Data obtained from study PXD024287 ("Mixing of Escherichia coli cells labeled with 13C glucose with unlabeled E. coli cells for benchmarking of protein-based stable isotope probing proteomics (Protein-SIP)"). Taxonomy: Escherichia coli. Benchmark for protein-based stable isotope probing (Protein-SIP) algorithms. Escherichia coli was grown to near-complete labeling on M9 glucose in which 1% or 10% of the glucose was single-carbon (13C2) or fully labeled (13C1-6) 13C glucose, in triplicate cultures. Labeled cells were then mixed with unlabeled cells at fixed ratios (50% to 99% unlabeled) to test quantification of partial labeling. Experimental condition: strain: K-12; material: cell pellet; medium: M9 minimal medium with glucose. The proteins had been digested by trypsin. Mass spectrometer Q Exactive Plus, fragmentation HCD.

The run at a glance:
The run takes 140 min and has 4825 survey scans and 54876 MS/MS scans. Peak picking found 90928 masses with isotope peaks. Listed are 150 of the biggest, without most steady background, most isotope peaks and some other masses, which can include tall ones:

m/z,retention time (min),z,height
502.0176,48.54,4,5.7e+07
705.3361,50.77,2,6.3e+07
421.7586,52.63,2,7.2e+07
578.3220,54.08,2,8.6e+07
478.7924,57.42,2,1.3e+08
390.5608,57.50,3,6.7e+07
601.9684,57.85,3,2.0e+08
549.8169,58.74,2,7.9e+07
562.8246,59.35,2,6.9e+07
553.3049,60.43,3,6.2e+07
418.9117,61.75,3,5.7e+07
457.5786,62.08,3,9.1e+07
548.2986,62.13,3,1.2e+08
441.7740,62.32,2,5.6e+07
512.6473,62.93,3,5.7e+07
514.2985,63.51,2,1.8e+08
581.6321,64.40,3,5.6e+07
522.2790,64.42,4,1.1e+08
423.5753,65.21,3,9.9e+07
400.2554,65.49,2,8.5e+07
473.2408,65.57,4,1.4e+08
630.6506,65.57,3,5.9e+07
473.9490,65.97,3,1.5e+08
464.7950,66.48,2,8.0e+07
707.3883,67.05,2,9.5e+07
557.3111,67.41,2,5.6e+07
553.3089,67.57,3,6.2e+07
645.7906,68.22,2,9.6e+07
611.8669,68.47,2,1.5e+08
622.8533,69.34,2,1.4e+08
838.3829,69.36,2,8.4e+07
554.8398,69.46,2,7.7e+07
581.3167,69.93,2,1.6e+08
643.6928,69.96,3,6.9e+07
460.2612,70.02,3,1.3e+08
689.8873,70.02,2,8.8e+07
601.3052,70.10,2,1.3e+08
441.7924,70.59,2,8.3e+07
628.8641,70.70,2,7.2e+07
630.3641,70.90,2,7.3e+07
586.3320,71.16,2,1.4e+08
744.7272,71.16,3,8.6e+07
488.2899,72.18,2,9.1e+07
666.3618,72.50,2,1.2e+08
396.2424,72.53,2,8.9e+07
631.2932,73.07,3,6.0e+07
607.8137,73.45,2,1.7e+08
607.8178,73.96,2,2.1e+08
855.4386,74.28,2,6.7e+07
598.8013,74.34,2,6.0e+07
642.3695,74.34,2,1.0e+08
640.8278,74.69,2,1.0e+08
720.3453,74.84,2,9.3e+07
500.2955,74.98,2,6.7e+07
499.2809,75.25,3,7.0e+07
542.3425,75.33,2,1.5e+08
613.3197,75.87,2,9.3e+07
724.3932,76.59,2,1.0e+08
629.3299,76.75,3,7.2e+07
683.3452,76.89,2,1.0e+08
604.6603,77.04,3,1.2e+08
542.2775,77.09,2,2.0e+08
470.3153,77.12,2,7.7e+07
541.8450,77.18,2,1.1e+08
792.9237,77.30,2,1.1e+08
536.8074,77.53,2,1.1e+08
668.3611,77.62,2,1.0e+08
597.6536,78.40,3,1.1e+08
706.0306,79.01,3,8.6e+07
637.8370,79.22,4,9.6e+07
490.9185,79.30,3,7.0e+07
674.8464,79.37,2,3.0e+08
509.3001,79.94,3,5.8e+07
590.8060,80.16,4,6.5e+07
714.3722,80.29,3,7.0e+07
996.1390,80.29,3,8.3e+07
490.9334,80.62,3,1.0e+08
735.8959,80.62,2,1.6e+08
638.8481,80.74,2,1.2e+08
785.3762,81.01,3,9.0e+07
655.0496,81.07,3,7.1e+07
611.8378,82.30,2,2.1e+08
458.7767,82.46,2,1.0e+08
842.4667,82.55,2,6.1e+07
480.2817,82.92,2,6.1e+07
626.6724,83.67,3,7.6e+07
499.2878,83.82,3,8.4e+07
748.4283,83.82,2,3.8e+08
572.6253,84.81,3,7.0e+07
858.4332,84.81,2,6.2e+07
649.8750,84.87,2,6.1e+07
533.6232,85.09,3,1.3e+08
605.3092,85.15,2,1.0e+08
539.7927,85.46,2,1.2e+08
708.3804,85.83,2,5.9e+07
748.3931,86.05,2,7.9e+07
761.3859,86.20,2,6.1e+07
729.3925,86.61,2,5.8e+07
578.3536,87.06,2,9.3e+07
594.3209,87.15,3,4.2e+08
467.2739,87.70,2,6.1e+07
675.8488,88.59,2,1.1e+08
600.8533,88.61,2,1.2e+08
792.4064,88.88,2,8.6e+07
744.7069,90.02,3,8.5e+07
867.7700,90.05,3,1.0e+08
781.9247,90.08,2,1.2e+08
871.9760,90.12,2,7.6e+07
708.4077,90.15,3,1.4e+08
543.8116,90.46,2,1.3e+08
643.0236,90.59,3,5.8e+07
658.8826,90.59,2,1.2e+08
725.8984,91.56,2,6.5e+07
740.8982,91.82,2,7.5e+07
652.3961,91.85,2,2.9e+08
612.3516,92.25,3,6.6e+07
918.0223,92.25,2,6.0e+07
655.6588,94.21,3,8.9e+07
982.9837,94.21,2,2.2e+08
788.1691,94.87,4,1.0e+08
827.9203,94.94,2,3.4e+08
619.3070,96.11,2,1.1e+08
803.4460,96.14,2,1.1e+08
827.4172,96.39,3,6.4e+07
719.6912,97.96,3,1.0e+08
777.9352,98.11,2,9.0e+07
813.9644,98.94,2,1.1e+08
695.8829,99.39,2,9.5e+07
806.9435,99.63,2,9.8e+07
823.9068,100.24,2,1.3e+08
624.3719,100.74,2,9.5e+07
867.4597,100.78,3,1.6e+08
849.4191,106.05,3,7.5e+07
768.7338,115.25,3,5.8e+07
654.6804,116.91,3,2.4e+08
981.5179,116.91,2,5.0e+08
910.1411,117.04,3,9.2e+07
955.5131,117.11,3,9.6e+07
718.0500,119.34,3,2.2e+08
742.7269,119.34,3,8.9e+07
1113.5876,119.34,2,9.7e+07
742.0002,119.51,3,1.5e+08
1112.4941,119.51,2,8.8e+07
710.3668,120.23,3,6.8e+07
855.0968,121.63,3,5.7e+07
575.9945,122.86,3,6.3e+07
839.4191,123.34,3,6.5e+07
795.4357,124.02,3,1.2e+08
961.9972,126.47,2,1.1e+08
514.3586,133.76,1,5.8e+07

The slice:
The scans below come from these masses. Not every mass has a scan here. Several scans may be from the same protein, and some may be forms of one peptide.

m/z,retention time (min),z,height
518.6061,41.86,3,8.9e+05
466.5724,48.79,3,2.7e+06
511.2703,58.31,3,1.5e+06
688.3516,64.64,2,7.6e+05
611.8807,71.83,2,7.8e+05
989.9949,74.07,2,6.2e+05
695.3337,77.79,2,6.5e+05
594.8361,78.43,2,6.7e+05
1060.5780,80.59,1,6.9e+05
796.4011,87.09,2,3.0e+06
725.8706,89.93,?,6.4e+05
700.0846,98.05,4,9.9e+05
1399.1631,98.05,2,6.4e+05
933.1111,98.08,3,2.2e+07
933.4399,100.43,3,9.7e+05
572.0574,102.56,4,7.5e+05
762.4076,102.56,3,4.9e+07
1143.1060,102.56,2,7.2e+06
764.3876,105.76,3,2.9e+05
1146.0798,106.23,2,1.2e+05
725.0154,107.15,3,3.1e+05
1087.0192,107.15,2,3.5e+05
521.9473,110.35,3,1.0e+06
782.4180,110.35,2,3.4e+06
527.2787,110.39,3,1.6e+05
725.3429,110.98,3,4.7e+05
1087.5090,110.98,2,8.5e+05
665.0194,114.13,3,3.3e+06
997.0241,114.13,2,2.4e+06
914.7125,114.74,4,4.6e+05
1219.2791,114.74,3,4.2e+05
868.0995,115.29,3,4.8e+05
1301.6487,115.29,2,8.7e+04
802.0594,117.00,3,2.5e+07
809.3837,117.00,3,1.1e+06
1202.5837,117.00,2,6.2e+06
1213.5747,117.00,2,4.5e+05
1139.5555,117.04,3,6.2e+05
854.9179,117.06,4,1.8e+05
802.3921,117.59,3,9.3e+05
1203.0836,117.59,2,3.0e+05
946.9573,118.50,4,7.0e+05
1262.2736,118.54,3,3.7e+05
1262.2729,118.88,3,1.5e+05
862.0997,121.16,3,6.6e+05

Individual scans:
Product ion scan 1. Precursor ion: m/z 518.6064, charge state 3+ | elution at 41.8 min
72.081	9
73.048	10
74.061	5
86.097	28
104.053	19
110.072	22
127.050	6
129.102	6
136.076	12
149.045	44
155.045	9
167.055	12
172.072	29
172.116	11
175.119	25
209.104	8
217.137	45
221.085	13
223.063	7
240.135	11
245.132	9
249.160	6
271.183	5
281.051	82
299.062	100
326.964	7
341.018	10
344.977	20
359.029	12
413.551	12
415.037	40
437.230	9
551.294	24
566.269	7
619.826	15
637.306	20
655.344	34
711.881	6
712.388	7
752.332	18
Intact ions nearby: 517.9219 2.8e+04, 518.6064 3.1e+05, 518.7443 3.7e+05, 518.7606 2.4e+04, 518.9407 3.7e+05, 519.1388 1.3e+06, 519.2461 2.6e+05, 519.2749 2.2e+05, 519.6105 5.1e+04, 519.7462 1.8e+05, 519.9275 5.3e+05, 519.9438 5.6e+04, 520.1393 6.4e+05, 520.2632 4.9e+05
Matches: {"MLAHC(+57.02)EAVTPIRR": "firm, 99%"}
Ions assigned: 175.119 (y1); 271.183 (y4^2+); 551.294 (y9^2+); 619.826 (y10^2+); 413.551 (y10^3+); 655.344 (y11^2+); 437.230 (y11^3+); 711.881 (y12^2+); 245.132 (b2); 217.137 (a2); 72.081 (Imm-V); 74.061 (Imm-T); 86.097 (Imm-L/I); 104.053 (Imm-M); 110.072 (Imm-H); 712.388 (y12^2+ isotope)

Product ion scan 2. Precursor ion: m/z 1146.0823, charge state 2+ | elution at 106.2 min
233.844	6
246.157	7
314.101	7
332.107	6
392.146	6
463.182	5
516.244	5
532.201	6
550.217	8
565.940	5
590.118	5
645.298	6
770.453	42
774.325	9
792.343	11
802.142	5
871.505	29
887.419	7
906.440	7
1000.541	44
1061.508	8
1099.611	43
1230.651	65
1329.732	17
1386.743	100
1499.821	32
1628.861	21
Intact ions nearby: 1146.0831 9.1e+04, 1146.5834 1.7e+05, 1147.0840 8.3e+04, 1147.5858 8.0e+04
Matches: {"AFDESIEIGVMVETPAAATIAR": "firm, 99%"}
Ions assigned: 246.157 (y2); 770.453 (y8); 871.505 (y9); 1000.541 (y10); 1099.611 (y11); 1230.651 (y12); 1329.732 (y13); 1386.743 (y14); 1499.821 (y15); 1628.861 (y16); 463.182 (b4); 550.217 (b5); 792.343 (b7); 1061.508 (b10); 532.201 (b5-H2O); 645.298 (b6-H2O); 774.325 (b7-H2O); 887.419 (b8-H2O); 314.101 (internal DES-H2O); 332.107 (internal DES); 392.146 (internal FDE)

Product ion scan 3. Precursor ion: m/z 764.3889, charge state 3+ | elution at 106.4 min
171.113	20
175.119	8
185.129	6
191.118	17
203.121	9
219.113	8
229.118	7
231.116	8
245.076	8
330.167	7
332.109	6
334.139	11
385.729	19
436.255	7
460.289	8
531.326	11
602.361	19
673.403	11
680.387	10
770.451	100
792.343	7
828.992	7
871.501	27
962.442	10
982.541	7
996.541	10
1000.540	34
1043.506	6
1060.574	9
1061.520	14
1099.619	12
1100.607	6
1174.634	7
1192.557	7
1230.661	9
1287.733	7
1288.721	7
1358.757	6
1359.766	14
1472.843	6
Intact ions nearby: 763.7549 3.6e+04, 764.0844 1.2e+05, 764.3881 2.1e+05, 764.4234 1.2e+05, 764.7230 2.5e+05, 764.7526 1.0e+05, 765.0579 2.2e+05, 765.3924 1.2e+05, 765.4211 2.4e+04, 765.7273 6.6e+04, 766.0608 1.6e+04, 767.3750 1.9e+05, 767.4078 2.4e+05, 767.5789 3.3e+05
The same neutral mass as scan 2, in a different charge state and at about the same time. Shared peaks include scan 2's b7, b10, y8, y9, y10, y11 and y12.
Matches: {"AFDESIEIGVMVETPAAATIAR": "firm, 99%"}
Ions assigned: 175.119 (y1); 460.289 (y4); 531.326 (y5); 602.361 (y6); 673.403 (y7); 770.451 (y8); 385.729 (y8^2+); 871.501 (y9); 436.255 (y9^2+); 1000.540 (y10); 1099.619 (y11); 1230.661 (y12); 219.113 (b2); 334.139 (b3); 792.343 (b7); 962.442 (b9); 1061.520 (b10); 1192.557 (b11); 982.541 (y10-H2O); 1043.506 (b10-H2O); 191.118 (a2); 171.113 (internal IG); 185.129 (internal IA); 203.121 (internal VM-CO); 229.118 (internal VE); 231.116 (internal VM); 245.076 (internal DE); 330.167 (internal ESI); 332.109 (internal DES)

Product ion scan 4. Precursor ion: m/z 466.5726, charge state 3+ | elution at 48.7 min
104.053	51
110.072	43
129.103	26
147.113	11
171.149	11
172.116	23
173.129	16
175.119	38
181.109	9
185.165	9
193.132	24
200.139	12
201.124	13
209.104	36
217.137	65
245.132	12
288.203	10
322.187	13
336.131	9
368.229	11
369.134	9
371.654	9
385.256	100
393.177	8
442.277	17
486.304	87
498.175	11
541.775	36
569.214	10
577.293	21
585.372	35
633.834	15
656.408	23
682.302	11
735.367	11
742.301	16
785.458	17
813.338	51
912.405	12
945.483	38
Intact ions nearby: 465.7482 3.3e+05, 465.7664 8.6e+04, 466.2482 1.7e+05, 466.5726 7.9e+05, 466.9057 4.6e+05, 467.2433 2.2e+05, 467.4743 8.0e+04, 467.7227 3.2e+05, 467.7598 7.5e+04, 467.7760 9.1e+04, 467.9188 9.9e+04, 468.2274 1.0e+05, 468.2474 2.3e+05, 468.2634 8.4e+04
Relative to scan 1, the neutral mass is about 156.10 Da lighter. The peaks in common include that scan's b2 and y1. Moved by the same mass, divided by the ion's charge: that scan's y4^2+ to 193.132 (y3^2+ here), y10^2+ to 541.775 (y9^2+ here), y11^2+ to 577.293 (y10^2+ here), y12^2+ to 633.834 (y11^2+ here).
Matches: {"MLAHC(+57.02)EAVTPIR": "firm, 99%"}
Ions assigned: 175.119 (y1); 288.203 (y2); 385.256 (y3); 193.132 (y3^2+); 486.304 (y4); 585.372 (y5); 656.408 (y6); 785.458 (y7); 945.483 (y8); 541.775 (y9^2+); 577.293 (y10^2+); 633.834 (y11^2+); 245.132 (b2); 742.301 (b6); 371.654 (b6^2+); 813.338 (b7); 912.405 (b8); 368.229 (y3-NH3); 217.137 (a2); 173.129 (internal VT-CO); 181.109 (internal AH-CO); 201.124 (internal VT); 209.104 (internal AH); 322.187 (internal LAH); 369.134 (internal AHC(+57.02)); 498.175 (internal AHC(+57.02)E); 104.053 (Imm-M); 110.072 (Imm-H)

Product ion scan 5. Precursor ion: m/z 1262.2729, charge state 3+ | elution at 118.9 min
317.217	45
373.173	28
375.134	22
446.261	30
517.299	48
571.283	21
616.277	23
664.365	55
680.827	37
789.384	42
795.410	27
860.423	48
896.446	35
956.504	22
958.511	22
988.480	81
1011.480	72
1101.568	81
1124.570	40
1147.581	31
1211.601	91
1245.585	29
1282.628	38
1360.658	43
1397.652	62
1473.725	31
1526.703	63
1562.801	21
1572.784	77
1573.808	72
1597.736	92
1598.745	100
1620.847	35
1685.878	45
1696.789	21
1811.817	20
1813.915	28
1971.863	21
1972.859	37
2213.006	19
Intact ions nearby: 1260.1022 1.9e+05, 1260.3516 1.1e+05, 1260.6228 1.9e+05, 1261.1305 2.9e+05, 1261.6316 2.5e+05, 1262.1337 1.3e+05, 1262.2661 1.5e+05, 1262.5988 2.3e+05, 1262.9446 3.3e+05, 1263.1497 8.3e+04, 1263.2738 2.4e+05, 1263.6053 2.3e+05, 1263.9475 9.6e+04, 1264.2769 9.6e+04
Matches: {"GRVEEFAAQLGSDIVLQC(+57.02)DVAEDASIDTMFAELGK": "firm, 99%"}
Ions assigned: 317.217 (y3); 446.261 (y4); 517.299 (y5); 664.365 (y6); 795.410 (y7); 896.446 (y8); 1011.480 (y9); 1124.570 (y10); 1211.601 (y11); 1282.628 (y12); 1397.652 (y13); 1526.703 (y14); 1597.736 (y15); 1696.789 (y16); 1811.817 (y17); 1971.863 (y18); 2213.006 (y20); 571.283 (b5); 789.384 (b7); 860.423 (b8); 988.480 (b9); 1101.568 (b10); 1360.658 (b13); 680.827 (b13^2+); 1473.725 (b14); 1572.784 (b15); 1685.878 (b16); 1813.915 (b17); 1598.745 (y30-H2O^2+); 373.173 (internal LGSD); 375.134 (internal C(+57.02)DV); 1972.859 (y18 isotope)

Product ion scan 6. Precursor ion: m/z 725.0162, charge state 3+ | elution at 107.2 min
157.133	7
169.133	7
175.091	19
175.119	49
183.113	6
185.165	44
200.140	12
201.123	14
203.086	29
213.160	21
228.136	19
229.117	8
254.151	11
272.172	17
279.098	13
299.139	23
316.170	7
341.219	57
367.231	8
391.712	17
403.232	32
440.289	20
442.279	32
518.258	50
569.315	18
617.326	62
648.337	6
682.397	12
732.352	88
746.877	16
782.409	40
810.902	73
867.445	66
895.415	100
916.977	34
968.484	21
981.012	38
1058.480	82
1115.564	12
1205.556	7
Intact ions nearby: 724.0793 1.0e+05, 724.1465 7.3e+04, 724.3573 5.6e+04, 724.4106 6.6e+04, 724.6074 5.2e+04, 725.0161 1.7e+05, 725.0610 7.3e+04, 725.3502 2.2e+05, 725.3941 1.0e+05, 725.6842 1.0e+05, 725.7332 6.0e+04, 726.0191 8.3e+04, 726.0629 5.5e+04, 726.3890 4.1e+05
Matches: {"MAIGPVIDNGFYYDVDLDR": "firm, 99%"}
Ions assigned: 175.119 (y1); 403.232 (y3); 518.258 (y4); 617.326 (y5); 732.352 (y6); 895.415 (y7); 1058.480 (y8); 1205.556 (y9); 203.086 (b2); 316.170 (b3); 569.315 (b6); 682.397 (b7); 968.484 (b10); 1115.564 (b11); 175.091 (a2); 185.165 (internal VI-CO); 201.123 (internal ID-CO); 213.160 (internal VI); 229.117 (internal ID); 254.151 (internal GPV); 279.098 (internal YD); 367.231 (internal IGPV)

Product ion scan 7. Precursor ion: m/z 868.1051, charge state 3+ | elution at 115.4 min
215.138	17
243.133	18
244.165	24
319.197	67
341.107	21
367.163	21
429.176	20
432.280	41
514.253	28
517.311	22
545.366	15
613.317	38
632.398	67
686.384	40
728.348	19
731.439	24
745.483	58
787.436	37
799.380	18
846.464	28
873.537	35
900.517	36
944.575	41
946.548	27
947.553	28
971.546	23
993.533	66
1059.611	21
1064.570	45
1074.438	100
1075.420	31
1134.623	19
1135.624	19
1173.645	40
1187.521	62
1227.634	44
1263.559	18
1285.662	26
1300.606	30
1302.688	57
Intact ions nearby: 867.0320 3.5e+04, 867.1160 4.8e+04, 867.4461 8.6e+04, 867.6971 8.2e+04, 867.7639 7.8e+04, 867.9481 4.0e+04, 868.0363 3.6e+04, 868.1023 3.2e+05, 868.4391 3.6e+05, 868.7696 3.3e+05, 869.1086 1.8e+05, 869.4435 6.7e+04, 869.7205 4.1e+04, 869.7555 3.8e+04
Matches: {"VN(+0.98)GELVDAC(+57.02)DLIENDAQLSIITAK": "good, 95%"}
Ions assigned: 319.197 (y3); 432.280 (y4); 545.366 (y5); 632.398 (y6); 745.483 (y7); 873.537 (y8); 944.575 (y9); 1059.611 (y10); 1173.645 (y11); 1302.688 (y12); 514.253 (b5); 613.317 (b6); 728.348 (b7); 799.380 (b8); 1074.438 (b10); 1187.521 (b11); 1300.606 (b12); 1285.662 (y12-NH3); 215.138 (internal IT); 243.133 (internal EL)

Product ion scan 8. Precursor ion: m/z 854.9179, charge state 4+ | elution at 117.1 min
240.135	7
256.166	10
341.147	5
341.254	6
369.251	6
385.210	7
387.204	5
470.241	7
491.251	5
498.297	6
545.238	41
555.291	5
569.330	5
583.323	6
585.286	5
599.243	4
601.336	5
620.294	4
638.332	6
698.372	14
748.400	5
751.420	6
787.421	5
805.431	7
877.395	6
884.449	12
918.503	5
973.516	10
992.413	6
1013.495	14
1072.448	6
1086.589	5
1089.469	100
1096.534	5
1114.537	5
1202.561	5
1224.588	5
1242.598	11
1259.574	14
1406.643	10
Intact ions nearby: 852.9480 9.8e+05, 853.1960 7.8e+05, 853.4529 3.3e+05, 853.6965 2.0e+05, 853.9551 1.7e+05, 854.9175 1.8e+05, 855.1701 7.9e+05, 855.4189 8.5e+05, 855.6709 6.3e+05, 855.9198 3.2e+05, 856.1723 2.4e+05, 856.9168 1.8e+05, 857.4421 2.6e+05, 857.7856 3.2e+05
Matches: {"LAAIEAEWETQPAPAAFTLFGIPDQEEETNK": "firm, 99%"}
Ions assigned: 491.251 (y4); 620.294 (y5); 877.395 (y7); 992.413 (y8); 1089.469 (y9); 545.238 (y9^2+); 1202.561 (y10); 1259.574 (y11); 1406.643 (y12); 256.166 (b3); 369.251 (b4); 498.297 (b5); 569.330 (b6); 698.372 (b7); 884.449 (b8); 1013.495 (b9); 1114.537 (b10); 1242.598 (b11); 1072.448 (y9-NH3); 1096.534 (b10-H2O); 1224.588 (b11-H2O); 341.254 (a4); 240.135 (internal APA); 341.147 (internal PDQ); 385.210 (internal AAIE); 387.204 (internal PAAF); 555.291 (internal PAPAAF); 601.336 (internal PAAFTL)

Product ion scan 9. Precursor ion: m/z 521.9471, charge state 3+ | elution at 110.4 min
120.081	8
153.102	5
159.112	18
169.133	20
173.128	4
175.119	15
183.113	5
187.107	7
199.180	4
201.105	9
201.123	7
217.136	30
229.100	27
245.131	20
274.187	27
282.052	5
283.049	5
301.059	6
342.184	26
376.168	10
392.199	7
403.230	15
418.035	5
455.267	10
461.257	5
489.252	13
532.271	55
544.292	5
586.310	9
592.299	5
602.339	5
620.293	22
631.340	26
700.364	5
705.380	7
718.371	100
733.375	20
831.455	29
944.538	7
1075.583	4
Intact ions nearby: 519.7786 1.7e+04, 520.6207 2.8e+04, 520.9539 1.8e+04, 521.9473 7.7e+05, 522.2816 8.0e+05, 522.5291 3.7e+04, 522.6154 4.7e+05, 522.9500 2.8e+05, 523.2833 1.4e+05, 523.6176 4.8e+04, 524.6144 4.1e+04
Matches: {"IMFPMIISVEEVR": "firm, 99%"}
Ions assigned: 175.119 (y1); 274.187 (y2); 403.230 (y3); 532.271 (y4); 631.340 (y5); 718.371 (y6); 831.455 (y7); 944.538 (y8); 1075.583 (y9); 245.131 (b2); 392.199 (b3); 489.252 (b4); 620.293 (b5); 733.375 (b6); 700.364 (y6-H2O); 217.136 (a2); 461.257 (a4); 592.299 (a5); 705.380 (a6); 159.112 (internal SV-CO); 173.128 (internal IS-CO); 183.113 (internal IS-H2O); 187.107 (internal SV); 201.105 (internal PM-CO); 201.123 (internal IS); 229.100 (internal PM); 342.184 (internal PMI); 376.168 (internal MFP); 455.267 (internal PMII); 120.081 (Imm-F)

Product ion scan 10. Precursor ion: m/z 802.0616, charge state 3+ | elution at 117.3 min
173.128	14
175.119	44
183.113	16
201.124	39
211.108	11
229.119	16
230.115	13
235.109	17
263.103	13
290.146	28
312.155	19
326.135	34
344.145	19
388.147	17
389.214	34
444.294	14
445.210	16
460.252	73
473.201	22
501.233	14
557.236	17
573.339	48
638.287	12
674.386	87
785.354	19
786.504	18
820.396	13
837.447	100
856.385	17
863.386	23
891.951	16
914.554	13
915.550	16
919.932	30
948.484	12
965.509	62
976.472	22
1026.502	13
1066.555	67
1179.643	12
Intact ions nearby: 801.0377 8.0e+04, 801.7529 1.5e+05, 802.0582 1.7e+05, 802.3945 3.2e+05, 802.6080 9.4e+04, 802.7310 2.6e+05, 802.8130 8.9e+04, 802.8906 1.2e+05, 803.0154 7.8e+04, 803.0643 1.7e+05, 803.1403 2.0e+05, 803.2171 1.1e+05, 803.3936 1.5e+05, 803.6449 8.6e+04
Matches: {"EVDFFSIGTNDLTQYTLAVDR": "firm, 99%"}
Ions assigned: 175.119 (y1); 290.146 (y2); 389.214 (y3); 460.252 (y4); 573.339 (y5); 674.386 (y6); 837.447 (y7); 965.509 (y8); 1066.555 (y9); 1179.643 (y10); 229.119 (b2); 344.145 (b3); 638.287 (b5); 948.484 (y8-NH3); 211.108 (b2-H2O); 326.135 (b3-H2O); 473.201 (b4-H2O); 820.396 (b7-H2O); 201.124 (a2); 230.115 (internal TQ); 235.109 (internal FS); 263.103 (internal DF); 388.147 (internal GTND)

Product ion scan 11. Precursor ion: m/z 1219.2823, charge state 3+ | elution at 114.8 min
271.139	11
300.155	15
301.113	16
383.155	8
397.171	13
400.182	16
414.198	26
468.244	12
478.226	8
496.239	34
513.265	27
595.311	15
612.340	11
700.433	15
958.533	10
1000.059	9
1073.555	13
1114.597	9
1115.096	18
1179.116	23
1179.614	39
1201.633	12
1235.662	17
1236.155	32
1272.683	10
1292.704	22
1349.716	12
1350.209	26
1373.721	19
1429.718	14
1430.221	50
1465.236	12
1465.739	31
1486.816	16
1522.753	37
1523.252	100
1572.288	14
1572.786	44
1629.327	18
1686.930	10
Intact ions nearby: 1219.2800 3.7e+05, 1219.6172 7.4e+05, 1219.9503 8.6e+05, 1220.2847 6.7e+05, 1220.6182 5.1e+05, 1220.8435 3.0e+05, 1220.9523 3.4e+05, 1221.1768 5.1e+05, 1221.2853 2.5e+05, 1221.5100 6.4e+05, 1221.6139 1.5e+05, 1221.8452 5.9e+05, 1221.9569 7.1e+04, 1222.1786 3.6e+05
Matches: {"VNGELVDAC(+57.02)DLIENDAQLSIITAKDEEGLEIIR": "firm, 98%"}
Ions assigned: 700.433 (y6); 958.533 (y8); 1073.555 (y9); 1201.633 (y10); 1272.683 (y11); 1373.721 (y12); 1486.816 (y13); 1686.930 (y15); 1000.059 (y18^2+); 1114.597 (y20^2+); 1179.116 (y21^2+); 1235.662 (y22^2+); 1349.716 (y24^2+); 1429.718 (y25^2+); 1465.236 (y26^2+); 1522.753 (y27^2+); 1572.288 (y28^2+); 271.139 (b3); 400.182 (b4); 513.265 (b5); 612.340 (b6); 383.155 (b4-NH3); 496.239 (b5-NH3); 595.311 (b6-NH3); 300.155 (internal GEL); 301.113 (internal NGE); 414.198 (internal NGEL); 1115.096 (y20^2+ isotope); 1179.614 (y21^2+ isotope); 1236.155 (y22^2+ isotope); 1350.209 (y24^2+ isotope); 1465.739 (y26^2+ isotope); 1523.252 (y27^2+ isotope); 1572.786 (y28^2+ isotope)

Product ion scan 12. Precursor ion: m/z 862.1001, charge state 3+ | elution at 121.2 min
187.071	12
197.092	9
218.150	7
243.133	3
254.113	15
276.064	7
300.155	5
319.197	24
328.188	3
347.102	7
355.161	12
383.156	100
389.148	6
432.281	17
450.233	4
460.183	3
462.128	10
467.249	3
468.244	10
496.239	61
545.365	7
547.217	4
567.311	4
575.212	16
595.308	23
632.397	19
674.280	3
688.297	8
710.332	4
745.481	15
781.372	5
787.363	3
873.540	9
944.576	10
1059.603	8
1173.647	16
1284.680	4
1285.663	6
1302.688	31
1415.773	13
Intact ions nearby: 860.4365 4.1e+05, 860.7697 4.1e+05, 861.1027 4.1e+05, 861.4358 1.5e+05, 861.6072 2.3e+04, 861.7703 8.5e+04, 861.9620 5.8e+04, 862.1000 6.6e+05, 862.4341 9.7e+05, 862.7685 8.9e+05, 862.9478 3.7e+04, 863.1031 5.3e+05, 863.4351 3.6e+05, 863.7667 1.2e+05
Relative to scan 7, the neutral mass is about 18.02 Da lighter. The peaks in common include scan 7's y5, y6, y7, y8, y9, y10, y11 and y12. Shifted by that mass: that scan's b5 to 496.239, b6 to 595.308, b7 to 710.332, b8 to 781.372.
Matches: {"VN(-17.03)GELVDAC(+57.02)DLIENDAQLSIITAK": "fair, 75%"}
Ions assigned: 218.150 (y2); 319.197 (y3); 432.281 (y4); 545.365 (y5); 632.397 (y6); 745.481 (y7); 873.540 (y8); 944.576 (y9); 1059.603 (y10); 1173.647 (y11); 1302.688 (y12); 1415.773 (y13); 197.092 (b2); 254.113 (b3); 383.156 (b4); 496.239 (b5); 595.308 (b6); 710.332 (b7); 781.372 (b8); 1284.680 (y12-H2O); 1285.663 (y12-NH3); 355.161 (a4); 468.244 (a5); 567.311 (a6); 187.071 (internal GE); 243.133 (internal EL); 276.064 (internal C(+57.02)D); 300.155 (internal GEL); 328.188 (internal LVD); 347.102 (internal DAC(+57.02)); 389.148 (internal C(+57.02)DL); 460.183 (internal AC(+57.02)DL); 462.128 (internal DAC(+57.02)D)

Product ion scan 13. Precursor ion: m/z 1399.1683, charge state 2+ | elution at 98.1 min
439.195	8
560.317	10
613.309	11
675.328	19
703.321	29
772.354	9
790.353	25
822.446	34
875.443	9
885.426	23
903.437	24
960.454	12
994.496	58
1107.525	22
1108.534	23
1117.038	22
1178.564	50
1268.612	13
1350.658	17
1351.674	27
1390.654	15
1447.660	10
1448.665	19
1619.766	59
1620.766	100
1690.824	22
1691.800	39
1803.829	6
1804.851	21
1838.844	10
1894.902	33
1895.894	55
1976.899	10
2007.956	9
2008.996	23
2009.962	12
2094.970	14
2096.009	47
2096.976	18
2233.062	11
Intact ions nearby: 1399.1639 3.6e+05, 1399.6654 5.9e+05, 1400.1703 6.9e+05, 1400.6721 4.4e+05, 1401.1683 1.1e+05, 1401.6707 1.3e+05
Matches: {"FDGFVHSIGFAPGDQLDGDYVNAVTR": "good, 90%"}
Ions assigned: 560.317 (y5); 822.446 (y7); 994.496 (y9); 1350.658 (y12); 1619.766 (y15); 1690.824 (y16); 1894.902 (y18); 2007.956 (y19); 703.321 (b6); 790.353 (b7); 903.437 (b8); 960.454 (b9); 1107.525 (b10); 1178.564 (b11); 1447.660 (b14); 1803.829 (b17); 1448.665 (y13-NH3); 772.354 (b7-H2O); 885.426 (b8-H2O); 675.328 (a6); 875.443 (a8); 1390.654 (precursor-NH3^2+); 1108.534 (b10 isotope); 1620.766 (y15 isotope); 1895.894 (y18 isotope)

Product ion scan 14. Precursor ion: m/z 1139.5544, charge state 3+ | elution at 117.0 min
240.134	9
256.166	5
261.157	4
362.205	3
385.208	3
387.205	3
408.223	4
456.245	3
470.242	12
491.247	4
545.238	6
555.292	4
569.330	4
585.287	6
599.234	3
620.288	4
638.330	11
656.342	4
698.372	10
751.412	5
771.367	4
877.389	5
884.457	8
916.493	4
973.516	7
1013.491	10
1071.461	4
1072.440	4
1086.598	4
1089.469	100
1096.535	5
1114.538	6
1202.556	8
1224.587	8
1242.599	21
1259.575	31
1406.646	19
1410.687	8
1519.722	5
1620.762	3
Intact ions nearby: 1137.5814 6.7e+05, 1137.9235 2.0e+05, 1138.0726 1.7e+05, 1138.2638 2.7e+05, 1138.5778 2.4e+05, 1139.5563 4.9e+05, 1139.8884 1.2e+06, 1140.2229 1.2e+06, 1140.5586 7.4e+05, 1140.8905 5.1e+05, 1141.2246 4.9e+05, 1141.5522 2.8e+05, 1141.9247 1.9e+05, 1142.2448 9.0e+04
Same neutral mass as scan 8, at another charge and at about the same time. Shared peaks include scan 8's y4, y5, y7, y9, y9^2+, y10, y11 and y12.
Matches: {"LAAIEAEWETQPAPAAFTLFGIPDQEEETNK": "firm, 99%"}
Ions assigned: 261.157 (y2); 362.205 (y3); 491.247 (y4); 620.288 (y5); 877.389 (y7); 1089.469 (y9); 545.238 (y9^2+); 1202.556 (y10); 1259.575 (y11); 1406.646 (y12); 1519.722 (y13); 1620.762 (y14); 256.166 (b3); 569.330 (b6); 698.372 (b7); 884.457 (b8); 1013.491 (b9); 1114.538 (b10); 1242.599 (b11); 1410.687 (b13); 1071.461 (y9-H2O); 1072.440 (y9-NH3); 1096.535 (b10-H2O); 1224.587 (b11-H2O); 240.134 (internal APA); 385.208 (internal AAIE); 387.205 (internal PAAF); 408.223 (internal PAPAA); 555.292 (internal PAPAAF); 599.234 (internal PDQEE)

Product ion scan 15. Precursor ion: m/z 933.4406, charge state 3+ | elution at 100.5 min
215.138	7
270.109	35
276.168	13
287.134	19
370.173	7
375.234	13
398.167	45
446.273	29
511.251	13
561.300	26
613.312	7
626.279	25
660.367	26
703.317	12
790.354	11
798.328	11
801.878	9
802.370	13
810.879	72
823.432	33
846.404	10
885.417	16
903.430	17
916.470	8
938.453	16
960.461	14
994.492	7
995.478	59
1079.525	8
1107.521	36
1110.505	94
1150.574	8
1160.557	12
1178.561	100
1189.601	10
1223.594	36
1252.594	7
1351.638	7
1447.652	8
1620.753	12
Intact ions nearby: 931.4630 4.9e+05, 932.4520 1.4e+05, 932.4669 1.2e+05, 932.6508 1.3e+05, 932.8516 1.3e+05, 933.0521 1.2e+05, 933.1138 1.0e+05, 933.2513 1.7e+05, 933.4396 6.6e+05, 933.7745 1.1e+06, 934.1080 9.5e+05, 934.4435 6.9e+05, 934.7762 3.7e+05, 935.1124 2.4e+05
Compared with scan 13, the neutral mass is about 0.98 Da heavier. Recurring here: scan 13's b6, b7, b8, b9, b10, b11 and b14. Shifted by that mass: that scan's y5 to 561.300, y7 to 823.432, y9 to 995.478, y12 to 1351.638, y15 to 1620.753.
Matches: {"FDGFVHSIGFAPGDQLDGDYVN(+0.98)AVTR": "firm, 99%"}
Ions assigned: 276.168 (y2); 375.234 (y3); 446.273 (y4); 561.300 (y5); 660.367 (y6); 823.432 (y7); 938.453 (y8); 995.478 (y9); 1110.505 (y10); 1223.594 (y11); 1351.638 (y12); 1620.753 (y15); 810.879 (y15^2+); 846.404 (y16^2+); 703.317 (b6); 790.354 (b7); 903.430 (b8); 960.461 (b9); 1107.521 (b10); 1178.561 (b11); 1447.652 (b14); 801.878 (y15-H2O^2+); 802.370 (y15-NH3^2+); 885.417 (b8-H2O); 1160.557 (b11-H2O); 1079.525 (a10); 1150.574 (a11); 270.109 (internal PGD); 398.167 (internal PGDQ); 511.251 (internal PGDQL); 626.279 (internal PGDQLD)

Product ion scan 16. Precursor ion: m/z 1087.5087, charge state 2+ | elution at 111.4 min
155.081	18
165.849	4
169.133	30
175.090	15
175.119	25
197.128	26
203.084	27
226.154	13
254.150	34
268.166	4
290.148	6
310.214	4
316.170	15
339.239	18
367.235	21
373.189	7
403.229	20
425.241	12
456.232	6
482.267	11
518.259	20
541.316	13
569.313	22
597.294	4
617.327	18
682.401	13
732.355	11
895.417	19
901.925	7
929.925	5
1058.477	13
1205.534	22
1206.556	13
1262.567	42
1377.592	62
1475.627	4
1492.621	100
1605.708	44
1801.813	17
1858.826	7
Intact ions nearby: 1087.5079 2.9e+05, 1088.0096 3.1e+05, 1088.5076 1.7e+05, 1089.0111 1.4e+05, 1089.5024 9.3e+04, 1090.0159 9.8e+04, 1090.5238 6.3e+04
Compared with scan 6, this peptide measures about 0.98 Da heavier. Recurring here: scan 6's y1, y3, y4, y5, y6, y7, y8 and y9.
Matches: {"MAIGPVIDN(+0.98)GFYYDVDLDR": "firm, 99%"}
Ions assigned: 175.119 (y1); 290.148 (y2); 403.229 (y3); 518.259 (y4); 617.327 (y5); 732.355 (y6); 895.417 (y7); 1058.477 (y8); 1205.534 (y9); 1262.567 (y10); 1377.592 (y11); 1492.621 (y12); 1605.708 (y13); 1801.813 (y15); 1858.826 (y16); 929.925 (y16^2+); 203.084 (b2); 316.170 (b3); 373.189 (b4); 569.313 (b6); 682.401 (b7); 175.090 (a2); 541.316 (a6); 155.081 (internal GP); 169.133 (internal PV-CO); 197.128 (internal PV); 254.150 (internal GPV); 268.166 (internal IGP); 310.214 (internal PVI); 367.235 (internal IGPV); 425.241 (internal PVID)

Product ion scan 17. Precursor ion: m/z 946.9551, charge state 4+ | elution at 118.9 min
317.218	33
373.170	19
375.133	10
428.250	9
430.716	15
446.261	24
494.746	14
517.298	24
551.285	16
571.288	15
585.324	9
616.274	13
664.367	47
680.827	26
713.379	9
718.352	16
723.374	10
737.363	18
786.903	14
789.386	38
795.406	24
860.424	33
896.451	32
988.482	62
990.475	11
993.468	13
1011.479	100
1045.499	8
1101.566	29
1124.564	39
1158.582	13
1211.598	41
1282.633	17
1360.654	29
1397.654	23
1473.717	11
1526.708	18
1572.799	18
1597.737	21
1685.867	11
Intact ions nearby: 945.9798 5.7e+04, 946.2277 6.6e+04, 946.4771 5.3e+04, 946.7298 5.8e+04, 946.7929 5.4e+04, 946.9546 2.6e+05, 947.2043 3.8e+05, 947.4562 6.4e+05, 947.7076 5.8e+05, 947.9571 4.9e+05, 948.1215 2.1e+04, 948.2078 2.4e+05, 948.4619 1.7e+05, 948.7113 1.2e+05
Same neutral mass as scan 5, in a different charge state and at about the same time. Shared peaks include scan 5's y8, y9, y10, y11, y12, y13, y14 and y15.
Matches: {"GRVEEFAAQLGSDIVLQC(+57.02)DVAEDASIDTMFAELGK": "firm, 99%"}
Ions assigned: 317.218 (y3); 446.261 (y4); 517.298 (y5); 664.367 (y6); 795.406 (y7); 896.451 (y8); 1011.479 (y9); 1124.564 (y10); 1211.598 (y11); 1282.633 (y12); 1397.654 (y13); 1526.708 (y14); 1597.737 (y15); 571.288 (b5); 718.352 (b6); 789.386 (b7); 860.424 (b8); 430.716 (b8^2+); 988.482 (b9); 494.746 (b9^2+); 1101.566 (b10); 551.285 (b10^2+); 1158.582 (b11); 1360.654 (b13); 680.827 (b13^2+); 1473.717 (b14); 737.363 (b14^2+); 1572.799 (b15); 786.903 (b15^2+); 1685.867 (b16); 428.250 (y4-H2O); 993.468 (y9-H2O); 373.170 (internal LGSD); 375.133 (internal C(+57.02)DV)

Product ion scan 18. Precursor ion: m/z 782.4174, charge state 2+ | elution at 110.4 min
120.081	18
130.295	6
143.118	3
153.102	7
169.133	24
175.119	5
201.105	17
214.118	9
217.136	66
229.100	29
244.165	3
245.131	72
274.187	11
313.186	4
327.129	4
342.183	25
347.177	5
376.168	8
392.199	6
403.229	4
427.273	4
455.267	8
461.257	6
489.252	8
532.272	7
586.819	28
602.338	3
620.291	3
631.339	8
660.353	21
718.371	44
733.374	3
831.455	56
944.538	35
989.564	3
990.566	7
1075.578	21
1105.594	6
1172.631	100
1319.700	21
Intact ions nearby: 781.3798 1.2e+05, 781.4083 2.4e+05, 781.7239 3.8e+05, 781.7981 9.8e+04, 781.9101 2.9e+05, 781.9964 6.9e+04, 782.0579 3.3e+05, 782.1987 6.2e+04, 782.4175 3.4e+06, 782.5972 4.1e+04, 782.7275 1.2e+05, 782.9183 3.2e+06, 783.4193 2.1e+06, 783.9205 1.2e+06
The same neutral mass as scan 9, at another charge and at about the same time. The peaks in common include that scan's y2, y3, y4, y5, y6, y7, y8 and y9.
Matches: {"IMFPMIISVEEVR": "firm, 99%"}
Ions assigned: 175.119 (y1); 274.187 (y2); 403.229 (y3); 532.272 (y4); 631.339 (y5); 718.371 (y6); 831.455 (y7); 944.538 (y8); 1075.578 (y9); 1172.631 (y10); 586.819 (y10^2+); 1319.700 (y11); 660.353 (y11^2+); 245.131 (b2); 392.199 (b3); 489.252 (b4); 620.291 (b5); 733.374 (b6); 217.136 (a2); 461.257 (a4); 201.105 (internal PM-CO); 229.100 (internal PM); 342.183 (internal PMI); 376.168 (internal MFP); 455.267 (internal PMII); 120.081 (Imm-F)

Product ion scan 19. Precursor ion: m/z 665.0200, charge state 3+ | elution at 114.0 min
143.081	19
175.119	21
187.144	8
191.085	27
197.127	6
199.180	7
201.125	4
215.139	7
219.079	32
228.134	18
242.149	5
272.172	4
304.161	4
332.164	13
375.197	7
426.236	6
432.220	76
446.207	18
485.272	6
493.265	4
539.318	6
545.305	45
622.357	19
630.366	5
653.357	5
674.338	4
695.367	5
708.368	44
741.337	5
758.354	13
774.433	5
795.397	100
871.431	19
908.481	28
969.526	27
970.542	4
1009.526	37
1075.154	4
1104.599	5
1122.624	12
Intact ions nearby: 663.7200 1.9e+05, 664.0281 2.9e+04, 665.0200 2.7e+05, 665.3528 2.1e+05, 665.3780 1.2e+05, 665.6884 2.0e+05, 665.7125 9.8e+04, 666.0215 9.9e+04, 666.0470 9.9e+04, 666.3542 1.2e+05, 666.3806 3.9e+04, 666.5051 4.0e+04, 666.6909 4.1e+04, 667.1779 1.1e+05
Matches: {"SMLNPGSALLTLSYLGAER": "firm, 99%"}
Ions assigned: 175.119 (y1); 304.161 (y2); 375.197 (y3); 432.220 (y4); 545.305 (y5); 708.368 (y6); 795.397 (y7); 908.481 (y8); 1009.526 (y9); 1122.624 (y10); 774.433 (y15^2+); 219.079 (b2); 332.164 (b3); 446.207 (b4); 758.354 (b8); 871.431 (b9); 1104.599 (y10-H2O); 191.085 (a2); 187.144 (internal LT-CO); 197.127 (internal LT-H2O); 201.125 (internal LS); 215.139 (internal LT); 228.134 (internal LN); 242.149 (internal LGA); 426.236 (internal PGSAL); 539.318 (internal PGSALL)

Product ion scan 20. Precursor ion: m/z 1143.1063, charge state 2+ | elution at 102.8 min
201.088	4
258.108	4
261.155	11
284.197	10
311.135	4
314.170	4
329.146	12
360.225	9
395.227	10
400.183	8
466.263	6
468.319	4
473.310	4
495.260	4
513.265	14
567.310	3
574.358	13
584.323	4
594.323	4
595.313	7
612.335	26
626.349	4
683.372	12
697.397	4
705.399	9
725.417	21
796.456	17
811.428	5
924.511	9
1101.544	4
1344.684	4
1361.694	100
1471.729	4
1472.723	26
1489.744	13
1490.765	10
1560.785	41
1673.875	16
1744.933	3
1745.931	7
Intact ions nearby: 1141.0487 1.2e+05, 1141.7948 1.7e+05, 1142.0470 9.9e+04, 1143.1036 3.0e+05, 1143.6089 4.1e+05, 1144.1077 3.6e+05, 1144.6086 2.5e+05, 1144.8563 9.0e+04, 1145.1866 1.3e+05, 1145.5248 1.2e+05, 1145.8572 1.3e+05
Matches: {"VLAEQALAQPTTDELMTLVNK": "firm, 99%"}
Ions assigned: 261.155 (y2); 360.225 (y3); 473.310 (y4); 574.358 (y5); 705.399 (y6); 1361.694 (y12); 1489.744 (y13); 1560.785 (y14); 1673.875 (y15); 1744.933 (y16); 284.197 (b3); 612.335 (b6); 725.417 (b7); 796.456 (b8); 924.511 (b9); 1344.684 (y12-NH3); 1471.729 (y13-H2O); 1472.723 (y13-NH3); 395.227 (b4-H2O); 594.323 (b6-H2O); 595.313 (b6-NH3); 201.088 (internal AE); 258.108 (internal EQ); 311.135 (internal AEQ-H2O); 314.170 (internal LAE); 329.146 (internal AEQ); 400.183 (internal AEQA); 1745.931 (y16 isotope)

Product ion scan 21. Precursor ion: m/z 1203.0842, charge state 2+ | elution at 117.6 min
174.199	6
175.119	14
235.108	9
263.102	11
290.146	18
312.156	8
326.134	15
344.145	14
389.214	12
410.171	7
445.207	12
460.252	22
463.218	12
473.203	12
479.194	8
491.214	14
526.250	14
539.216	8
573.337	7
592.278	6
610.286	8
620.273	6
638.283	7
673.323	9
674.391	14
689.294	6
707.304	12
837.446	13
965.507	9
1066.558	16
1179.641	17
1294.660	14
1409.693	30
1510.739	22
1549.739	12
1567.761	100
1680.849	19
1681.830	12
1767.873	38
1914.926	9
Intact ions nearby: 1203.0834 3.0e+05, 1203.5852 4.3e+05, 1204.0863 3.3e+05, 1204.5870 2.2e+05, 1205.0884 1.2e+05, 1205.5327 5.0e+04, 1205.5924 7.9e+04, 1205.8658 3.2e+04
Against scan 10, this peptide measures about 0.99 Da heavier. Shared peaks include that scan's y3, y4, y5, y6, y7, y8, y9 and y10.
Matches: {"EVDFFSIGTN(+0.98)DLTQYTLAVDR": "firm, 99%"}
Ions assigned: 175.119 (y1); 290.146 (y2); 389.214 (y3); 460.252 (y4); 573.337 (y5); 674.391 (y6); 837.446 (y7); 965.507 (y8); 1066.558 (y9); 1179.641 (y10); 1294.660 (y11); 1409.693 (y12); 1510.739 (y13); 1567.761 (y14); 1680.849 (y15); 1767.873 (y16); 1914.926 (y17); 344.145 (b3); 491.214 (b4); 638.283 (b5); 1549.739 (y14-H2O); 326.134 (b3-H2O); 473.203 (b4-H2O); 620.273 (b5-H2O); 707.304 (b6-H2O); 463.218 (a4); 610.286 (a5); 235.108 (internal FS); 263.102 (internal DF); 410.171 (internal DFF)

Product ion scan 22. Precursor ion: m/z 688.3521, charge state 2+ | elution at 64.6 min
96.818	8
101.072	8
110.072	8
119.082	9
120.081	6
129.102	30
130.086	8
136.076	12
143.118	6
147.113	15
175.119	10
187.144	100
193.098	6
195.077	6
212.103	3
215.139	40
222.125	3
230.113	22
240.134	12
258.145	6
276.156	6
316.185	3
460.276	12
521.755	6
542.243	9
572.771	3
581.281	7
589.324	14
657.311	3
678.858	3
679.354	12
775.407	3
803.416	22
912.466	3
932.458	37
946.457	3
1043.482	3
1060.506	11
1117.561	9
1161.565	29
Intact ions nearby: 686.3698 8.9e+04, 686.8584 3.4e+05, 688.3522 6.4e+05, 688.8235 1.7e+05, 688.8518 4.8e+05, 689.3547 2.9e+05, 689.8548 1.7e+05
Matches: {"TLTQEDVEALEK": "firm, 99%"}
Ions assigned: 147.113 (y1); 276.156 (y2); 460.276 (y4); 589.324 (y5); 803.416 (y7); 932.458 (y8); 1060.506 (y9); 1161.565 (y10); 581.281 (y10^2+); 215.139 (b2); 316.185 (b3); 129.102 (y1-H2O); 130.086 (y1-NH3); 258.145 (y2-H2O); 1043.482 (y9-NH3); 521.755 (y9-H2O^2+); 572.771 (y10-NH3^2+); 187.144 (a2); 212.103 (internal TQ-H2O); 230.113 (internal TQ); 101.072 (Imm-Q)

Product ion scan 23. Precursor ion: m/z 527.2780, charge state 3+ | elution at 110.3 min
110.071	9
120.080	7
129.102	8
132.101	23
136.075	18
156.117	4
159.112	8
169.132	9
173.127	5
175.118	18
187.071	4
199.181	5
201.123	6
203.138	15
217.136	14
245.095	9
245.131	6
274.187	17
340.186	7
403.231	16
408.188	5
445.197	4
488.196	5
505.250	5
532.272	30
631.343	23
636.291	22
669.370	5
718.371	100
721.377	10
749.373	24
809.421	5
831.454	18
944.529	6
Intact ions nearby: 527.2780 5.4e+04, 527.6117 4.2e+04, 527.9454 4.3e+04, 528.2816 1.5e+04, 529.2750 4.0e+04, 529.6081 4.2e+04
Relative to scan 18, this peptide measures about 15.99 Da heavier. The peaks in common include that scan's y1, y2, y3, y4, y5, y6, y7 and y8. Moved by the same mass: that scan's b5 to 636.291, b6 to 749.373.
Matches: {"IMFPM(+15.99)IISVEEVR": "fair, 80%", "IM(+15.99)FPMIISVEEVR": "speculative, 20%"}
The site of the modification is ambiguous.
Ions assigned for the leading candidate: 175.118 (y1); 274.187 (y2); 403.231 (y3); 532.272 (y4); 631.343 (y5); 718.371 (y6); 831.454 (y7); 944.529 (y8); 245.131 (b2); 636.291 (b5); 749.373 (b6); 217.136 (a2); 721.377 (a6); 173.127 (internal IS-CO); 201.123 (internal IS); 245.095 (internal PM(+15.99)); 505.250 (internal FPM(+15.99)I); 120.080 (Imm-F)

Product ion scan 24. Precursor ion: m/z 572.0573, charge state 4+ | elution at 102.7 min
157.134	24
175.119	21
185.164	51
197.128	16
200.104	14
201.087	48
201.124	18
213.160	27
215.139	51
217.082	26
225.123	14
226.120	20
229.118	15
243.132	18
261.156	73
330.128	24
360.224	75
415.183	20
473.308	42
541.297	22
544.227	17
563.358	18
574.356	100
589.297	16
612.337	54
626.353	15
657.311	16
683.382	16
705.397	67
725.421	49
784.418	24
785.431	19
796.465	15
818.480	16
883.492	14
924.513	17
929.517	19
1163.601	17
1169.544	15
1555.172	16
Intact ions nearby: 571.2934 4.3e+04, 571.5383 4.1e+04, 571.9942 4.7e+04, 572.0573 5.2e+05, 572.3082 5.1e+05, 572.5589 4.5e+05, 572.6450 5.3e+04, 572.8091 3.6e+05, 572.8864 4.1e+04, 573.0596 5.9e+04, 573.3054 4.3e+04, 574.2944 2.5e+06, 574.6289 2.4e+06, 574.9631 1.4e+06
Same neutral mass as scan 20, in a different charge state and at about the same time. Shared peaks include that scan's b6, b7, b9, y2, y3, y4, y5 and y6.
Matches: {"VLAEQALAQPTTDELMTLVNK": "firm, 99%"}
Ions assigned: 261.156 (y2); 360.224 (y3); 473.308 (y4); 574.356 (y5); 705.397 (y6); 818.480 (y7); 1163.601 (y10); 213.160 (b2); 541.297 (b5); 612.337 (b6); 725.421 (b7); 924.513 (b9); 929.517 (y8-H2O); 185.164 (a2); 197.128 (internal TL-H2O); 200.104 (internal QA); 201.087 (internal AE); 215.139 (internal TL); 217.082 (internal TD); 225.123 (internal EL-H2O); 226.120 (internal QP); 243.132 (internal EL); 415.183 (internal PTTD); 544.227 (internal PTTDE); 657.311 (internal PTTDEL)

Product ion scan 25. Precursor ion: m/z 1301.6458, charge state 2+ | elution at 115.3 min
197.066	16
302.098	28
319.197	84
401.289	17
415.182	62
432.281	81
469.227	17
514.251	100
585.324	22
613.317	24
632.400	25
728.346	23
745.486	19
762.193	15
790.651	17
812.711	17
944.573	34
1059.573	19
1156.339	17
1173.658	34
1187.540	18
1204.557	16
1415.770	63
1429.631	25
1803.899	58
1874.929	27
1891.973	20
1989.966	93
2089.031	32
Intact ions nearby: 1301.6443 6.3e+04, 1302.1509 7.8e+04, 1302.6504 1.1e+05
The same neutral mass as scan 7, in a different charge state and at about the same time. The peaks in common include scan 7's b7, b11, y3, y4, y6, y7, y9 and y11.
Matches: {"VN(+0.98)GELVDAC(+57.02)DLIENDAQLSIITAK": "good, 85%"}
Ions assigned: 319.197 (y3); 432.281 (y4); 632.400 (y6); 745.486 (y7); 944.573 (y9); 1173.658 (y11); 1415.770 (y13); 1803.899 (y16); 1874.929 (y17); 1989.966 (y18); 2089.031 (y19); 514.251 (b5); 613.317 (b6); 728.346 (b7); 1187.540 (b11); 1429.631 (b13); 585.324 (a6); 302.098 (internal N(+0.98)GE); 415.182 (internal N(+0.98)GEL)

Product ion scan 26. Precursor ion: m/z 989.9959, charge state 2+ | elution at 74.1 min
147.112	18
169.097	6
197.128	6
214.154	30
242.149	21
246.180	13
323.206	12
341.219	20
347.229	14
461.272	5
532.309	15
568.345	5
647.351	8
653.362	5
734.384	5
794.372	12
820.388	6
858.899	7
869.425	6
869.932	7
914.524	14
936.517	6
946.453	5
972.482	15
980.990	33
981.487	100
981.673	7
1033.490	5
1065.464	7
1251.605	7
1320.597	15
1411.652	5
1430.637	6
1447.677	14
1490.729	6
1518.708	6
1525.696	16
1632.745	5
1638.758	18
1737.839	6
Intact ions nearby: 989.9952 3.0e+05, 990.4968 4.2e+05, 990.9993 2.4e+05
Matches: unidentified

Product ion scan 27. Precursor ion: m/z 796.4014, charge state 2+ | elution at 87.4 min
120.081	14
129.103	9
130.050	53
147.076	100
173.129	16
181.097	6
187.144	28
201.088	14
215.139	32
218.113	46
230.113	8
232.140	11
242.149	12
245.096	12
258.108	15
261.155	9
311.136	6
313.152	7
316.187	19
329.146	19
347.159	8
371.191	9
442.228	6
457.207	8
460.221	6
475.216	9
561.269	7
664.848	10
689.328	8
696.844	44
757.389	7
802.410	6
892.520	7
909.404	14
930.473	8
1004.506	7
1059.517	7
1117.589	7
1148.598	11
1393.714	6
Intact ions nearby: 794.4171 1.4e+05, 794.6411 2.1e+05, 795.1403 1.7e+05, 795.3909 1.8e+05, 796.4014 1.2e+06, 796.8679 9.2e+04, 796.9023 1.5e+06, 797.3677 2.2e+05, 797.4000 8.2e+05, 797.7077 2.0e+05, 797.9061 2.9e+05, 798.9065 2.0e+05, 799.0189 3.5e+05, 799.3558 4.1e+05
Matches: {"TLTPTNFTQLQEAQ": "firm, 99%"}
Ions assigned: 147.076 (y1); 218.113 (y2); 347.159 (y3); 475.216 (y4); 215.139 (b2); 316.187 (b3); 1004.506 (b9); 1117.589 (b10); 130.050 (y1-NH3); 201.088 (y2-NH3); 329.146 (y3-H2O); 457.207 (y4-H2O); 757.389 (b7-H2O); 187.144 (a2); 230.113 (internal TQ); 242.149 (internal QL); 258.108 (internal QE); 313.152 (internal PTN); 371.191 (internal LQE); 442.228 (internal LQEA); 460.221 (internal PTNF); 561.269 (internal PTNFT); 689.328 (internal PTNFTQ); 120.081 (Imm-F)

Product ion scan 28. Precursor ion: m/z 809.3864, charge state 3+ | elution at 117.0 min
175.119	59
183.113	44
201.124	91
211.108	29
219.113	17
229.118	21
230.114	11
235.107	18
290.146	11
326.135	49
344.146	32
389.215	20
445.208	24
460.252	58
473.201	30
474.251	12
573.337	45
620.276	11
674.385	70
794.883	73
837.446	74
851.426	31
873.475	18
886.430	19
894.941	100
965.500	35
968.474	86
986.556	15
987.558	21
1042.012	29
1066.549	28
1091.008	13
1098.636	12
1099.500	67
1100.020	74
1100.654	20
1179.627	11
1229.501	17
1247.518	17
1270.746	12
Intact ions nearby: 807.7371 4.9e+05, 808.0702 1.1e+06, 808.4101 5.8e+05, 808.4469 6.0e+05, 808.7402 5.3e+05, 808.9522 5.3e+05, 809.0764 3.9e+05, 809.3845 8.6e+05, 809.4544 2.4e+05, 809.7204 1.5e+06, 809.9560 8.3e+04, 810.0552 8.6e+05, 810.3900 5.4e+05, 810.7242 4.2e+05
Against scan 10, the neutral mass is about 21.97 Da heavier. Recurring here: that scan's y3, y4, y5, y6, y7, y8, y9 and y10.
Matches: {"EVDFFSIGTNDLTQYTLAVDR + a sodium ion in place of a proton (+21.982 Da) (site open)": "good, 90%"}
Ions assigned: 175.119 (y1); 290.146 (y2); 389.215 (y3); 460.252 (y4); 573.337 (y5); 674.385 (y6); 837.446 (y7); 965.500 (y8); 1066.549 (y9); 1179.627 (y10); 794.883 (y14^2+); 851.426 (y15^2+); 894.941 (y16^2+); 968.474 (y17^2+); 1042.012 (y18^2+); 229.118 (b2); 344.146 (b3); 1247.518 (b11); 474.251 (y8-H2O^2+); 886.430 (y16-NH3^2+); 1091.008 (y19-NH3^2+); 211.108 (b2-H2O); 326.135 (b3-H2O); 473.201 (b4-H2O); 620.276 (b5-H2O); 1229.501 (b11-H2O); 201.124 (a2); 230.114 (internal TQ); 235.107 (internal FS)

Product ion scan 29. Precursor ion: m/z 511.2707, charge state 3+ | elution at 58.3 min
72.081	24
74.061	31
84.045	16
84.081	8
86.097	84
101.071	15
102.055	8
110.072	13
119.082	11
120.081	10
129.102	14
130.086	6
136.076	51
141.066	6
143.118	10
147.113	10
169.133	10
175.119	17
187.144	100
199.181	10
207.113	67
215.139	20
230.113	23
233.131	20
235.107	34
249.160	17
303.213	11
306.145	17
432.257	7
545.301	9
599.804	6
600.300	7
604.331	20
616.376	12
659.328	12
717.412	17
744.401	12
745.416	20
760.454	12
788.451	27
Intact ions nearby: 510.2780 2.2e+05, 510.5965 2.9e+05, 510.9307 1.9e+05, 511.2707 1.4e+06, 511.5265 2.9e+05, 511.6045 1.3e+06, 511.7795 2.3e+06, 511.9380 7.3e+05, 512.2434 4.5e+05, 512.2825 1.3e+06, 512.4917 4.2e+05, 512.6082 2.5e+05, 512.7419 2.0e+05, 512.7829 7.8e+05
Compared with scan 22, the neutral mass is about 156.10 Da heavier. The peaks in common include that scan's b2. Moved by the same mass, divided by the ion's charge: scan 22's y1 to 303.213 (y2 here), y2 to 432.257 (y3 here), y4 to 616.376 (y5 here), y5 to 745.416 (y6 here), y10^2+ to 659.328 (y11^2+ here).
Matches: {"TLTQEDVEALEKR": "firm, 99%"}
Ions assigned: 175.119 (y1); 303.213 (y2); 432.257 (y3); 616.376 (y5); 745.416 (y6); 659.328 (y11^2+); 215.139 (b2); 599.804 (y10-H2O^2+); 600.300 (y10-NH3^2+); 74.061 (a1); 187.144 (a2); 230.113 (internal TQ); 72.081 (Imm-V); 84.045 (Imm-E-H2O); 84.081 (Imm-K-NH3); 86.097 (Imm-L/I); 101.071 (Imm-Q); 102.055 (Imm-E)
Probable co-eluting peptide: AYALSEQLK (2+), giving 147.113 (y1); 235.107 (b2); 306.145 (b3); 604.331 (y5); 717.412 (y6); 788.451 (y7)

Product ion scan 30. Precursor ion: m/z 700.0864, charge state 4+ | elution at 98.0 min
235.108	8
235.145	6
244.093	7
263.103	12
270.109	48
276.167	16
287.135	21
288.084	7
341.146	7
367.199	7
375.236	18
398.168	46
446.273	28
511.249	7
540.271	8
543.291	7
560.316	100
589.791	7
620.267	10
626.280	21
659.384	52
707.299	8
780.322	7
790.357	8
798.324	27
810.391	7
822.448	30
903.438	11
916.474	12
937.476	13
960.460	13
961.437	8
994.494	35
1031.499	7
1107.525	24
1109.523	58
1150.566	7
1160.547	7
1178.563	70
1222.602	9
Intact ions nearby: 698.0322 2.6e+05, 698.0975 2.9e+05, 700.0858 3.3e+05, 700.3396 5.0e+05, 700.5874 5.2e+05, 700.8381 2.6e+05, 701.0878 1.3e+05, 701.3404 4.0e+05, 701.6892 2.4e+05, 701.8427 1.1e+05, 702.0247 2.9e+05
The same neutral mass as scan 13, at another charge and at about the same time. Shared peaks include that scan's b7, b8, b9, b10, b11, y5, y7 and y9.
Matches: {"FDGFVHSIGFAPGDQLDGDYVNAVTR": "firm, 99%"}
Ions assigned: 276.167 (y2); 375.236 (y3); 446.273 (y4); 560.316 (y5); 659.384 (y6); 822.448 (y7); 937.476 (y8); 994.494 (y9); 1109.523 (y10); 1222.602 (y11); 810.391 (y15^2+); 263.103 (b2); 790.357 (b7); 903.438 (b8); 960.460 (b9); 1107.525 (b10); 1178.563 (b11); 589.791 (b11^2+); 543.291 (y5-NH3); 1160.547 (b11-H2O); 235.108 (a2); 1150.566 (a11); 244.093 (internal DQ); 270.109 (internal PGD); 288.084 (internal DGD); 341.146 (internal APGD); 398.168 (internal PGDQ); 511.249 (internal PGDQL); 626.280 (internal PGDQLD)

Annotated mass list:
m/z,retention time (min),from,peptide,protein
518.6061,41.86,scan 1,MLAHC(+57.02)EAVTPIRR,fabI
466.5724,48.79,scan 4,MLAHC(+57.02)EAVTPIR,fabI
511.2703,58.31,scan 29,TLTQEDVEALEKR,thrS
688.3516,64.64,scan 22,TLTQEDVEALEK,thrS
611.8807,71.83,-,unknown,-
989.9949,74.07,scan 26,unknown,-
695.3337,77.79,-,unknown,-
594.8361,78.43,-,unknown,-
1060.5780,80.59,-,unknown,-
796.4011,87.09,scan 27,TLTPTNFTQLQEAQ,ybdZ
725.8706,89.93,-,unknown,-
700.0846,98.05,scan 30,FDGFVHSIGFAPGDQLDGDYVNAVTR,fabI
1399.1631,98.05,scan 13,FDGFVHSIGFAPGDQLDGDYVNAVTR,fabI
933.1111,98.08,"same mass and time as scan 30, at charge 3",FDGFVHSIGFAPGDQLDGDYVNAVTR,fabI
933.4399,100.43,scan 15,FDGFVHSIGFAPGDQLDGDYVN(+0.98)AVTR,fabI
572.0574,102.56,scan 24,VLAEQALAQPTTDELMTLVNK,ptsI
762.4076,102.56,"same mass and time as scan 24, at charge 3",VLAEQALAQPTTDELMTLVNK,ptsI
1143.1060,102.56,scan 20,VLAEQALAQPTTDELMTLVNK,ptsI
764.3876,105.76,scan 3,AFDESIEIGVMVETPAAATIAR,ptsI
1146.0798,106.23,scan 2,AFDESIEIGVMVETPAAATIAR,ptsI
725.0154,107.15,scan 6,MAIGPVIDNGFYYDVDLDR,thrS
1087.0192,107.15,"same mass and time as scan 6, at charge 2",MAIGPVIDNGFYYDVDLDR,thrS
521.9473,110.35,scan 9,IMFPMIISVEEVR,ptsI
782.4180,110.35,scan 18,IMFPMIISVEEVR,ptsI
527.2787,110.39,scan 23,IMFPM(+15.99)IISVEEVR (site uncertain),ptsI
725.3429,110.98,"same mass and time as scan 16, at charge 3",MAIGPVIDN(+0.98)GFYYDVDLDR,thrS
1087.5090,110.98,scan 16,MAIGPVIDN(+0.98)GFYYDVDLDR,thrS
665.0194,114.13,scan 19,SMLNPGSALLTLSYLGAER,fabI
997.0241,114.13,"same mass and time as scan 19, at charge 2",SMLNPGSALLTLSYLGAER,fabI
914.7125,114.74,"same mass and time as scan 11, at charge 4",VNGELVDAC(+57.02)DLIENDAQLSIITAKDEEGLEIIR,thrS
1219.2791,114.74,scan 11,VNGELVDAC(+57.02)DLIENDAQLSIITAKDEEGLEIIR,thrS
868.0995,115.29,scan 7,VN(+0.98)GELVDAC(+57.02)DLIENDAQLSIITAK,thrS
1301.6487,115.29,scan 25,VN(+0.98)GELVDAC(+57.02)DLIENDAQLSIITAK,thrS
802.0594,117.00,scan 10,EVDFFSIGTNDLTQYTLAVDR,ptsI
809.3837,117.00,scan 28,"EVDFFSIGTNDLTQYTLAVDR, carrying a sodium ion in place of a proton (+21.982 Da) at an undetermined site",ptsI
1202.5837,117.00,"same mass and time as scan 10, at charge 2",EVDFFSIGTNDLTQYTLAVDR,ptsI
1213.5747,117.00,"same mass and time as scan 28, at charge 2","EVDFFSIGTNDLTQYTLAVDR, carrying a sodium ion in place of a proton (+21.982 Da) at an undetermined site",ptsI
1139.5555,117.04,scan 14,LAAIEAEWETQPAPAAFTLFGIPDQEEETNK,cydA
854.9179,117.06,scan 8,LAAIEAEWETQPAPAAFTLFGIPDQEEETNK,cydA
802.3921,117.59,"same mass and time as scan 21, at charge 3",EVDFFSIGTN(+0.98)DLTQYTLAVDR,ptsI
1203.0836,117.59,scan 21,EVDFFSIGTN(+0.98)DLTQYTLAVDR,ptsI
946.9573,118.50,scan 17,GRVEEFAAQLGSDIVLQC(+57.02)DVAEDASIDTMFAELGK,fabI
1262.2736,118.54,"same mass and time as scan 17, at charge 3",GRVEEFAAQLGSDIVLQC(+57.02)DVAEDASIDTMFAELGK,fabI
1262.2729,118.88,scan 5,GRVEEFAAQLGSDIVLQC(+57.02)DVAEDASIDTMFAELGK,fabI
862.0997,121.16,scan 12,VN(-17.03)GELVDAC(+57.02)DLIENDAQLSIITAK (uncertain),"thrS, if the peptide is right"

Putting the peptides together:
- Scans 1, 4, 5, 13, 15, 17, 19 and 30: 5 peptides of Enoyl-[acyl-carrier-protein] reductase [NADH] FabI (fabI, P0AEK5). These scans cover residues 46-80, 85-110, 133-151 and 206-218 of its 262 residues.
- Scans 2, 3, 9, 10, 18, 20, 21, 23, 24 and 28: 4 peptides of Phosphoenolpyruvate-protein phosphotransferase (ptsI, P08839). These scans cover residues 388-400, 419-440, 445-465 and 547-567 of its 575 residues.
- Scans 6, 7, 11, 16, 22, 25 and 29: 5 peptides of Threonine--tRNA ligase (thrS, Q8XE27). These scans cover residues 40-72 and 92-123 of its 642 residues. Scan 12 may belong here too.